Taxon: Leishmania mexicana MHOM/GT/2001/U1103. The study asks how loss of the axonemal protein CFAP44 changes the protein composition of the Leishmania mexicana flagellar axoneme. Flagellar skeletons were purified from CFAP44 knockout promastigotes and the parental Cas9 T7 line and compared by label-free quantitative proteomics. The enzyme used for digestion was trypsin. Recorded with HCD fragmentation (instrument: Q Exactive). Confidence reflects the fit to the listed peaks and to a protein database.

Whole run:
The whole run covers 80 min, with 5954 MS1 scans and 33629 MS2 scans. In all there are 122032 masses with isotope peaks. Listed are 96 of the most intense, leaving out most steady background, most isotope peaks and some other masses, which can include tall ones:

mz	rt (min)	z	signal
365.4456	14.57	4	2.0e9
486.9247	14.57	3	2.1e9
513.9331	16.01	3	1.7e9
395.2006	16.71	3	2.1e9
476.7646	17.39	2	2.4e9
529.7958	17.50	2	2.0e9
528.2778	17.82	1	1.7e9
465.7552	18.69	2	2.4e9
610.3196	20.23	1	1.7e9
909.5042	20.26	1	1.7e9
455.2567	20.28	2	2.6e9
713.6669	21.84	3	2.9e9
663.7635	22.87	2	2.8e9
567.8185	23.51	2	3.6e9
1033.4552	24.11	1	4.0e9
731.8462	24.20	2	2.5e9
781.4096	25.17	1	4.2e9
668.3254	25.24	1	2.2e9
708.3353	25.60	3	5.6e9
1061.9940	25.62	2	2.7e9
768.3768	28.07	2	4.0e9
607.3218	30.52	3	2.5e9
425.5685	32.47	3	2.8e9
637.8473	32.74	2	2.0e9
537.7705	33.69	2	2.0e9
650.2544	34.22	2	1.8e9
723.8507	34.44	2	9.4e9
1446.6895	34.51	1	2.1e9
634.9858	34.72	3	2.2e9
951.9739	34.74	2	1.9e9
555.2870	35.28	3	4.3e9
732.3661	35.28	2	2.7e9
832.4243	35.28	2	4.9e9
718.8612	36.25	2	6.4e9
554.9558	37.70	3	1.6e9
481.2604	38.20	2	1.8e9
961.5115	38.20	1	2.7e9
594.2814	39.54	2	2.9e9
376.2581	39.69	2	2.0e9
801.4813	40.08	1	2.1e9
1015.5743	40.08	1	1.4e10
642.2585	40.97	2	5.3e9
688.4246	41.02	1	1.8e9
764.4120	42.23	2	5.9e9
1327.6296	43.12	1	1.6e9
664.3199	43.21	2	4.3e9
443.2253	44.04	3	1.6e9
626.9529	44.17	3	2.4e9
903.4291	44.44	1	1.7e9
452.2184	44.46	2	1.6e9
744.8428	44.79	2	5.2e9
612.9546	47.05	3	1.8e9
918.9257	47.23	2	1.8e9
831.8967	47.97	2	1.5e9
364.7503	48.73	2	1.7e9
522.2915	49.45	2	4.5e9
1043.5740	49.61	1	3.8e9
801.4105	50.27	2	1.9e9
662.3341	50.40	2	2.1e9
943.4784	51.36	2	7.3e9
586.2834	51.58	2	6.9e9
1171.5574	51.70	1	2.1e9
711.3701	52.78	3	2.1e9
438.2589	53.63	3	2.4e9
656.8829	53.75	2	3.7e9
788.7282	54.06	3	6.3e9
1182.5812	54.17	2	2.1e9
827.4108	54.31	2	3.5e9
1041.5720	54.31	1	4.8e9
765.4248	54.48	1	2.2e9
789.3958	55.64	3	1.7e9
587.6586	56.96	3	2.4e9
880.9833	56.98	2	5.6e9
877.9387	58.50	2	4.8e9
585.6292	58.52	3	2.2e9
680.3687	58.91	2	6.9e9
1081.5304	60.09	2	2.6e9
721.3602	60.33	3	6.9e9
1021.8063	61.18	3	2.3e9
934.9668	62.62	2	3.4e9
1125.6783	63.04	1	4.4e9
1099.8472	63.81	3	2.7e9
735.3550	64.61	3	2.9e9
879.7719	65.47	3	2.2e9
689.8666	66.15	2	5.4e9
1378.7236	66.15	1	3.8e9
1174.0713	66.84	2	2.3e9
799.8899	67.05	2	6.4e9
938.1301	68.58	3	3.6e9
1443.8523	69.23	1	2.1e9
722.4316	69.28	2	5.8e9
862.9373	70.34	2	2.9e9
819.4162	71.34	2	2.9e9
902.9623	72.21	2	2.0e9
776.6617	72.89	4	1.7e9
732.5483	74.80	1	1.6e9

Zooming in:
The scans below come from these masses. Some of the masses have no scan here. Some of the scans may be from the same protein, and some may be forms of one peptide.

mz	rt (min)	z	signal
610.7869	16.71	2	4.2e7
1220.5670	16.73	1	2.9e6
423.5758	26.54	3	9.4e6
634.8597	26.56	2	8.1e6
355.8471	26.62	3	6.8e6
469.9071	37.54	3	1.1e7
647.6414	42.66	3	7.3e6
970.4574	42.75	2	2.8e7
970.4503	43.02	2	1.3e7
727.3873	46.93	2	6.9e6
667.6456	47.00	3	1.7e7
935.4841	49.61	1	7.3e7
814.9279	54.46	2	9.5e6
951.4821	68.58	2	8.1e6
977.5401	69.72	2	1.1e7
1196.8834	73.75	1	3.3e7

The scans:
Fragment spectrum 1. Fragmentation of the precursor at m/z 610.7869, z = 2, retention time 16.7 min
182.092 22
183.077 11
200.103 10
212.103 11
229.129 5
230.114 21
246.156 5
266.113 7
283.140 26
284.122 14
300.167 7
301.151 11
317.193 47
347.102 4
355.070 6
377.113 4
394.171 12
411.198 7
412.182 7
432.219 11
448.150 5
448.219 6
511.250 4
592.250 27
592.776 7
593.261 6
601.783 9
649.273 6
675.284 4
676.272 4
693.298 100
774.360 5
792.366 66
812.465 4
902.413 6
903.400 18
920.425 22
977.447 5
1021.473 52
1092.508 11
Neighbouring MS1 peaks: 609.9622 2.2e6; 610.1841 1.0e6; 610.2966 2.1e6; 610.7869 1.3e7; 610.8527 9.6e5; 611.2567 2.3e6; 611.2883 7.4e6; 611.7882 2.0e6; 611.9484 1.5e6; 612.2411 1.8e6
Suggested sequence: QATQVTC(cam)DAAR, very strong
From: Cilia- and flagella-associated protein 206 (LMXM_36_6030, E9AU38)
Fragment assignments:
- y2, 246.156
- y3, 317.193
- y4, 432.219
- y5, 592.250
- y6, 693.298
- y7, 792.366
- y8, 920.425
- y9, 1021.473
- y10, 1092.508
- b2, 200.103
- b3, 301.151
- y2-NH3, 229.129
- y3-NH3, 300.167
- y6-H2O, 675.284
- y6-NH3, 676.272
- y7-H2O, 774.360
- y8-H2O, 902.413
- y8-NH3, 903.400
- b2-H2O, 182.092
- b2-NH3, 183.077
- b3-H2O, 283.140
- b3-NH3, 284.122
- b4-H2O, 411.198
- b4-NH3, 412.182
- p-H2O^2+, 601.783
- int(TQ-H2O), 212.103
- int(TQ), 230.114
- int(C(cam)DA), 347.102
- int(TC(cam)D), 377.113
- int(TC(cam)DA), 448.150

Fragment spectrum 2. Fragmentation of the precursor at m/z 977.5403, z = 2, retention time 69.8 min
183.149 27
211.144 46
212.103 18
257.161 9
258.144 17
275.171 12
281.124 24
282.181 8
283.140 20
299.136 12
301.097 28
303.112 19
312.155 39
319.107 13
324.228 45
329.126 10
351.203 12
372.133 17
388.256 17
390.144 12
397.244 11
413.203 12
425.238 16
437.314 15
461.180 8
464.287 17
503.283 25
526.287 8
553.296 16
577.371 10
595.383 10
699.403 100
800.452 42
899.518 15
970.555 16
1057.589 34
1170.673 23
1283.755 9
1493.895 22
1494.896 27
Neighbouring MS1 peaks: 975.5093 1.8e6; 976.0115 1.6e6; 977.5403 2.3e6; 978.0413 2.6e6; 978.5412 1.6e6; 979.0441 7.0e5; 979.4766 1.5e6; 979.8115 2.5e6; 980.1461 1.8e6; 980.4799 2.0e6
Suggested sequence: AAC(cam)SAPLLLSAVTPVDLQK, very strong
From: Cilia- and flagella-associated protein 206 (LMXM_36_6030, E9AU38)
Fragment assignments:
- y2, 275.171
- y3, 388.256
- y4, 503.283
- y6, 699.403
- y7, 800.452
- y8, 899.518
- y9, 970.555
- y10, 1057.589
- y11, 1170.673
- y12, 1283.755
- y14, 1493.895
- b3, 303.112
- b4, 390.144
- b5, 461.180
- y2-H2O, 257.161
- y2-NH3, 258.144
- b4-H2O, 372.133
- int(PL-CO), 183.149
- int(PL), 211.144
- int(APL), 282.181
- int(AC(cam)S-H2O), 301.097
- int(PVD), 312.155
- int(AC(cam)S), 319.107
- int(PLL), 324.228
- int(VTPV), 397.244
- int(TPVD), 413.203
- int(PVDL), 425.238
- int(PLLL), 437.314
- int(PVDLQ), 553.296
- int(PLLLSA), 595.383
- y14 M+1, 1494.896

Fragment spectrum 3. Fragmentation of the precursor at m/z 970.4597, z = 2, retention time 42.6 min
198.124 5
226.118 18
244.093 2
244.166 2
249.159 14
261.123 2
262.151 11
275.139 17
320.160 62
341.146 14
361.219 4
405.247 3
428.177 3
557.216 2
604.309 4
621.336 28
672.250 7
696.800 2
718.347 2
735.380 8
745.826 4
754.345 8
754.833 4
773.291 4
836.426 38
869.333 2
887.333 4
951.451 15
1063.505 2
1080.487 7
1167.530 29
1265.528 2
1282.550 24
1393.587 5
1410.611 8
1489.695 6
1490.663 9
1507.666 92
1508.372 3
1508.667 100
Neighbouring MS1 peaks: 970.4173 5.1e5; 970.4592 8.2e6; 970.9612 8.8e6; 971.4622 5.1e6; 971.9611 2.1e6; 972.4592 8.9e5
Suggested sequence: GVYIPQDSEDTNPYVSR, very strong
From: Cilia- and flagella-associated protein 206 (LMXM_36_6030, E9AU38)
Fragment assignments:
- y2, 262.151
- y3, 361.219
- y5, 621.336
- y6, 735.380
- y7, 836.426
- y8, 951.451
- y9, 1080.487
- y10, 1167.530
- y11, 1282.550
- y12, 1410.611
- y13, 1507.666
- b3, 320.160
- y5-NH3, 604.309
- y6-NH3, 718.347
- y11-NH3, 1265.528
- y12-NH3, 1393.587
- y12-H2O^2+, 696.800
- y13-NH3^2+, 745.826
- int(PQ-CO), 198.124
- int(PQ), 226.118
- int(QD), 244.093
- int(PY), 261.123
- int(PQD), 341.146
- int(PQDS), 428.177
- int(PQDSE), 557.216
- int(PQDSED), 672.250
- y13 M+1, 1508.667

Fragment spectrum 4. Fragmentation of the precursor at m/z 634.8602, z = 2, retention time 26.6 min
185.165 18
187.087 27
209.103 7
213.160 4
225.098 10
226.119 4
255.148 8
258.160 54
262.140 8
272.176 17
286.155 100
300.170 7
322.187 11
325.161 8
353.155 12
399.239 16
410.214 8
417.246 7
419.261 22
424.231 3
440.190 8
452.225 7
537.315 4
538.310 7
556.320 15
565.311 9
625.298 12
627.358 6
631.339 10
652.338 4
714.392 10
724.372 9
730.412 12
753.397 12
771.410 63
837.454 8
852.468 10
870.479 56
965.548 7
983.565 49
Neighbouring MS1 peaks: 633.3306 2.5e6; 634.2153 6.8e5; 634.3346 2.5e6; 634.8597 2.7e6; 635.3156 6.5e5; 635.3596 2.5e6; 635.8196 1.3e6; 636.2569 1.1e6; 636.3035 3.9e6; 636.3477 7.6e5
Suggested sequence: VWLVGSAHSGKK, very strong
From: Cilia- and flagella-associated protein 206 (LMXM_36_6030, E9AU38)
Fragment assignments:
- y4, 419.261
- y5, 556.320
- y6, 627.358
- y7, 714.392
- y8, 771.410
- y9, 870.479
- y10, 983.565
- b2, 286.155
- b3, 399.239
- y5-H2O, 538.310
- y8-H2O, 753.397
- y9-H2O, 852.468
- y10-H2O, 965.548
- b5-H2O, 537.315
- a2, 258.160
- int(LV-CO), 185.165
- int(AH), 209.103
- int(LV), 213.160
- int(HS), 225.098
- int(WL-CO), 272.176
- int(WL), 300.170
- int(GSAH), 353.155
- int(HSGK), 410.214

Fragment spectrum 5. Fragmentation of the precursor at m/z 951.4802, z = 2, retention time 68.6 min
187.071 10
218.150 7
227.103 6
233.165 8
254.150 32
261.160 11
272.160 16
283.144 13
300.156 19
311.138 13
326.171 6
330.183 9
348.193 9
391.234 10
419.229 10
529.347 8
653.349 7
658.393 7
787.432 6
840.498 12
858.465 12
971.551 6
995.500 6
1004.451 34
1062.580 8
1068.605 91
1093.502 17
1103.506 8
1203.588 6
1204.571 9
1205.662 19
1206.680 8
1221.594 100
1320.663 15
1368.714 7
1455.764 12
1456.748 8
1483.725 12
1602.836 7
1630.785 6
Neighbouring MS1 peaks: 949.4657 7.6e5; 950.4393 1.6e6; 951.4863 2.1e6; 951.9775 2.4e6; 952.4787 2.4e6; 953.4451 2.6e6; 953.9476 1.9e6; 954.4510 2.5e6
Suggested sequence: ASLFYVPEVMRFEDAK, strong
From: Cilia- and flagella-associated protein 206 (LMXM_36_6030, E9AU38)
Fragment assignments:
- y2, 218.150
- y8, 995.500
- y10, 1221.594
- y11, 1320.663
- y12, 1483.725
- y13, 1630.785
- b3, 272.160
- b4, 419.229
- y10-H2O, 1203.588
- y10-NH3, 1204.571
- b3-H2O, 254.150
- a4, 391.234
- int(VPE), 326.171
- int(SLF-H2O), 330.183
- int(SLF), 348.193

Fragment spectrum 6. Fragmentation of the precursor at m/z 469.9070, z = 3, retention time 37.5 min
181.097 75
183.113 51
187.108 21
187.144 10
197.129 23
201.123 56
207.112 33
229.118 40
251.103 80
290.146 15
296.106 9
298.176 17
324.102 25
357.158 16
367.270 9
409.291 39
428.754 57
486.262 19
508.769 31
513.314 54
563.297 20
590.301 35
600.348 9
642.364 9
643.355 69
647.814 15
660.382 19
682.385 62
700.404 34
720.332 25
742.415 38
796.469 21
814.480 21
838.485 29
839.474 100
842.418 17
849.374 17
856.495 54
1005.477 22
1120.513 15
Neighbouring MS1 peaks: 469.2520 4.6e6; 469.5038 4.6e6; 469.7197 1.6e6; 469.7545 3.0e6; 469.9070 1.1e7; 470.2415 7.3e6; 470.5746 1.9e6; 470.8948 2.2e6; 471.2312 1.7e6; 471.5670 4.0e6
Suggested sequence: LDYC(cam)PVTLRDR, very strong
From: Cilia- and flagella-associated protein 206 (LMXM_36_6030, E9AU38)
Fragment assignments:
- y2, 290.146
- y5, 660.382
- y7, 856.495
- y7^2+, 428.754
- y8^2+, 508.769
- y9^2+, 590.301
- y10^2+, 647.814
- b2, 229.118
- b7, 849.374
- y5-H2O, 642.364
- y5-NH3, 643.355
- y6-NH3, 742.415
- y7-H2O, 838.485
- y7-NH3, 839.474
- a2, 201.123
- int(PV), 197.129
- int(YC(cam)-CO), 296.106
- int(PVT), 298.176
- int(YC(cam)), 324.102
- int(C(cam)PV), 357.158
- int(PVTLRD), 682.385

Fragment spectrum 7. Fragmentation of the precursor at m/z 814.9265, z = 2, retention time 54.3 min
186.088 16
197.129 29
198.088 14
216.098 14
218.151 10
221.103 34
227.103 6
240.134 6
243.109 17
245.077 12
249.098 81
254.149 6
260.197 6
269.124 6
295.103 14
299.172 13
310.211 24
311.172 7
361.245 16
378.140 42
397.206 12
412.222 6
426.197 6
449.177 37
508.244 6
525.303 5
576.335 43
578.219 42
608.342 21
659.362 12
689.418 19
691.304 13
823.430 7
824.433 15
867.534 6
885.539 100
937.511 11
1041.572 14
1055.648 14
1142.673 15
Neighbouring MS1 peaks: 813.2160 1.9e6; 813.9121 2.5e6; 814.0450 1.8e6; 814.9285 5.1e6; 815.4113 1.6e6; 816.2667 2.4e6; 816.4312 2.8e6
Suggested sequence: GNADESGLPVLSQTLK, very strong
From: Cilia- and flagella-associated protein 206 (LMXM_36_6030, E9AU38)
Fragment assignments:
- y2, 260.197
- y3, 361.245
- y5, 576.335
- y6, 689.418
- y8, 885.539
- y10, 1055.648
- y11, 1142.673
- b3, 243.109
- y8-H2O, 867.534
- int(LPV), 310.211
- int(PVLSQ), 525.303

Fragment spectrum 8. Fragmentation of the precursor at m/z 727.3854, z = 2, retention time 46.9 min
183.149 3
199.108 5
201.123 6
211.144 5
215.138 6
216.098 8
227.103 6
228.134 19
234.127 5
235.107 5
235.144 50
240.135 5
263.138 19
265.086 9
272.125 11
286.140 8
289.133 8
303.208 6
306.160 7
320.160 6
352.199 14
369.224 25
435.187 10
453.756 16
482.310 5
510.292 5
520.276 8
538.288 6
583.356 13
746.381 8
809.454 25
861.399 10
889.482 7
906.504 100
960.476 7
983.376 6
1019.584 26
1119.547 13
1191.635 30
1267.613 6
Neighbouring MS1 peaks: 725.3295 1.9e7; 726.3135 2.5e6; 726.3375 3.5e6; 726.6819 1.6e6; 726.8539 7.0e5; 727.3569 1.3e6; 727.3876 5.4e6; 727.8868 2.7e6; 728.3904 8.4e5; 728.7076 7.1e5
Suggested sequence: YVGDLPPETLPPR, very strong
From: Cilia- and flagella-associated protein 206 (LMXM_36_6030, E9AU38)
Fragment assignments:
- y3, 369.224
- y4, 482.310
- y5, 583.356
- y7, 809.454
- y8, 906.504
- y8^2+, 453.756
- y9, 1019.584
- y9^2+, 510.292
- y11, 1191.635
- b2, 263.138
- b3, 320.160
- b4, 435.187
- y3-NH3, 352.199
- y8-NH3, 889.482
- a2, 235.144
- int(LP-CO), 183.149
- int(PE-CO), 199.108
- int(LP), 211.144
- int(TL), 215.138
- int(PE), 227.103
- int(VGD), 272.125
- int(GDL), 286.140
- int(PPETL), 538.288

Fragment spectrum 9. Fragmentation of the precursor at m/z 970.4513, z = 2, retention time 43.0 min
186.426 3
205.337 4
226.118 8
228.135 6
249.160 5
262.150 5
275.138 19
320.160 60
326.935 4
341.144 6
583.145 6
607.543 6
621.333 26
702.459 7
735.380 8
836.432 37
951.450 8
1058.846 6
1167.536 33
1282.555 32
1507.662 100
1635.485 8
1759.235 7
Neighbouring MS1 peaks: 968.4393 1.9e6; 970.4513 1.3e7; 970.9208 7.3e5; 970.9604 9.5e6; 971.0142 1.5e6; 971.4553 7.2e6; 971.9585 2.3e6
Same precursor as scan 3 and at about the same time. Shared peaks include that scan's y2, y5, y6, y7, y8, y10, y11 and y13.
Suggested sequence: GVYIPQDSEDTNPYVSR, very strong
From: Cilia- and flagella-associated protein 206 (LMXM_36_6030, E9AU38)
Fragment assignments:
- y2, 262.150
- y5, 621.333
- y6, 735.380
- y7, 836.432
- y8, 951.450
- y10, 1167.536
- y11, 1282.555
- y13, 1507.662
- b3, 320.160
- int(PQ), 226.118
- int(PQD), 341.144

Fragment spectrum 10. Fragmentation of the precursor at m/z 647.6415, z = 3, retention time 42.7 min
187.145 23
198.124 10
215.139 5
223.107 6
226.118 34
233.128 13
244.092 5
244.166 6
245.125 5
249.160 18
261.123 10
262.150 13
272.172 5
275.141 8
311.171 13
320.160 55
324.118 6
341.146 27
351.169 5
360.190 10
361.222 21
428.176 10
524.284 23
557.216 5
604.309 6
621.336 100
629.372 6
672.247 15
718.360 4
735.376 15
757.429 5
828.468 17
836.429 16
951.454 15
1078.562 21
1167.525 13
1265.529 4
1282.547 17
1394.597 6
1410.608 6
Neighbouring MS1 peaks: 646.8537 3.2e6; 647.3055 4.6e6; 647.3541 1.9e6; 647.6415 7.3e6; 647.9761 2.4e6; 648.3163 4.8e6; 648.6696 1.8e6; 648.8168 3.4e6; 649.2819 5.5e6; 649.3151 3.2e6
Suggested sequence: GVYIPQDSEDTNPYVSR picked at isotope +1, very strong
From: Cilia- and flagella-associated protein 206 (LMXM_36_6030, E9AU38)
Fragment assignments:
- y2, 262.150
- y3, 361.222
- y4, 524.284
- y5, 621.336
- y5^2+, 311.171
- y6, 735.376
- y7, 836.429
- y8, 951.454
- y10, 1167.525
- y11, 1282.547
- y12, 1410.608
- b3, 320.160
- y2-NH3, 245.125
- y5-NH3, 604.309
- y6-NH3, 718.360
- y11-NH3, 1265.529
- int(PQ-CO), 198.124
- int(PQ), 226.118
- int(PY-CO), 233.128
- int(QD), 244.092
- int(PY), 261.123
- int(PQD), 341.146
- int(PYV), 360.190
- int(PQDS), 428.176
- int(PQDSE), 557.216
- int(PQDSED), 672.247

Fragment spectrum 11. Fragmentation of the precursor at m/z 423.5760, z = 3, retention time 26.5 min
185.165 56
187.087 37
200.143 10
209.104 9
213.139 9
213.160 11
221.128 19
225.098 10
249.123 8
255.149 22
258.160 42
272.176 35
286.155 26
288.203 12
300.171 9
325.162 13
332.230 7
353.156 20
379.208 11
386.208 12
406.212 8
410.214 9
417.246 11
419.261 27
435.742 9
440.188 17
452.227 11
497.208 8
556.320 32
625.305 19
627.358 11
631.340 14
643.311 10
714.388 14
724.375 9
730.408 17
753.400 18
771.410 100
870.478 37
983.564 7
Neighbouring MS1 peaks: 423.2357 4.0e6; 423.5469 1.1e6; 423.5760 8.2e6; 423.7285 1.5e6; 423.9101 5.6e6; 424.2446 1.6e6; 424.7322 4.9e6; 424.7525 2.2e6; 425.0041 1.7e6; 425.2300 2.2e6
The same neutral mass as scan 4, at another charge and at about the same time. Shared peaks include scan 4's b2, y4, y5, y6, y7, y8, y9 and y10.
Suggested sequence: VWLVGSAHSGKK, very strong
From: Cilia- and flagella-associated protein 206 (LMXM_36_6030, E9AU38)
Fragment assignments:
- y3, 332.230
- y4, 419.261
- y5, 556.320
- y6, 627.358
- y7, 714.388
- y8, 771.410
- y8^2+, 386.208
- y9, 870.478
- y9^2+, 435.742
- y10, 983.564
- b2, 286.155
- y8-H2O, 753.400
- a2, 258.160
- int(LV-CO), 185.165
- int(AH), 209.104
- int(LV), 213.160
- int(HS), 225.098
- int(WL-CO), 272.176
- int(WL), 300.171
- int(GSAH), 353.156
- int(HSGK), 410.214

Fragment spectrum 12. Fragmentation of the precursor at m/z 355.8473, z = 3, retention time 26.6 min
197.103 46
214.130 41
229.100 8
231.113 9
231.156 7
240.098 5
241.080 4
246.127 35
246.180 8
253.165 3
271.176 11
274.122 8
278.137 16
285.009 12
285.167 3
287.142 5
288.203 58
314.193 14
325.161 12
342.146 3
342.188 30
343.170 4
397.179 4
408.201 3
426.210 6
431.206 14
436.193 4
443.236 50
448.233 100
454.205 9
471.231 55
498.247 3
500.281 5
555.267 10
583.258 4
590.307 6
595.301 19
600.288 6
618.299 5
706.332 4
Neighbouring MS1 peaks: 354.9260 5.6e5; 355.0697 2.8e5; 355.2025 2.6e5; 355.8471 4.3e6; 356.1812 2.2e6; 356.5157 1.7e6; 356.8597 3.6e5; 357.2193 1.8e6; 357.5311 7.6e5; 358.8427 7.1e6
Suggested sequence: GRQEFC(cam)LR, very strong
From: Cilia- and flagella-associated protein 206 (LMXM_36_6030, E9AU38)
Fragment assignments:
- y2, 288.203
- y3, 448.233
- y4, 595.301
- b2, 214.130
- b3, 342.188
- b4, 471.231
- b5, 618.299
- y2-NH3, 271.176
- y3-NH3, 431.206
- y5-H2O, 706.332
- b2-NH3, 197.103
- b3-NH3, 325.161
- b4-NH3, 454.205
- b5-H2O, 600.288
- a3, 314.193
- a4, 443.236
- a5, 590.307
- int(C(cam)L-CO), 246.127
- int(C(cam)L), 274.122
- int(RQ), 285.167

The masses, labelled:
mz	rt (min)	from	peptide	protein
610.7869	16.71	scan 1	QATQVTC(cam)DAAR	Cilia- and flagella-associated protein 206 (E9AU38)
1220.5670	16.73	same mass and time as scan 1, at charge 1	QATQVTC(cam)DAAR	Cilia- and flagella-associated protein 206 (E9AU38)
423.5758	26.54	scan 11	VWLVGSAHSGKK	Cilia- and flagella-associated protein 206 (E9AU38)
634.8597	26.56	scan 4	VWLVGSAHSGKK	Cilia- and flagella-associated protein 206 (E9AU38)
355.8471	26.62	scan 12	GRQEFC(cam)LR	Cilia- and flagella-associated protein 206 (E9AU38)
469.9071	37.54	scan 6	LDYC(cam)PVTLRDR	Cilia- and flagella-associated protein 206 (E9AU38)
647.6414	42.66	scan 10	GVYIPQDSEDTNPYVSR picked at isotope +1	Cilia- and flagella-associated protein 206 (E9AU38)
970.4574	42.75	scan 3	GVYIPQDSEDTNPYVSR	Cilia- and flagella-associated protein 206 (E9AU38)
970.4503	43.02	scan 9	GVYIPQDSEDTNPYVSR	Cilia- and flagella-associated protein 206 (E9AU38)
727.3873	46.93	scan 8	YVGDLPPETLPPR	Cilia- and flagella-associated protein 206 (E9AU38)
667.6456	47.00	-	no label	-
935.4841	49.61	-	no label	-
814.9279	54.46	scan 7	GNADESGLPVLSQTLK	Cilia- and flagella-associated protein 206 (E9AU38)
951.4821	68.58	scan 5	ASLFYVPEVMRFEDAK	Cilia- and flagella-associated protein 206 (E9AU38)
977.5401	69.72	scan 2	AAC(cam)SAPLLLSAVTPVDLQK	Cilia- and flagella-associated protein 206 (E9AU38)
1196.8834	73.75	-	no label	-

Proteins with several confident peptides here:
- Scans 1, 2, 3, 4, 5, 6, 7, 8, 9, 10, 11 and 12: 9 peptides of Cilia- and flagella-associated protein 206 (LMXM_36_6030, E9AU38). These scans cover residues 1000-1018, 1062-1077, 1200-1210, 1216-1223, 1247-1271, 1310-1326, 1500-1510 and 1630-1645 of its 2336 residues.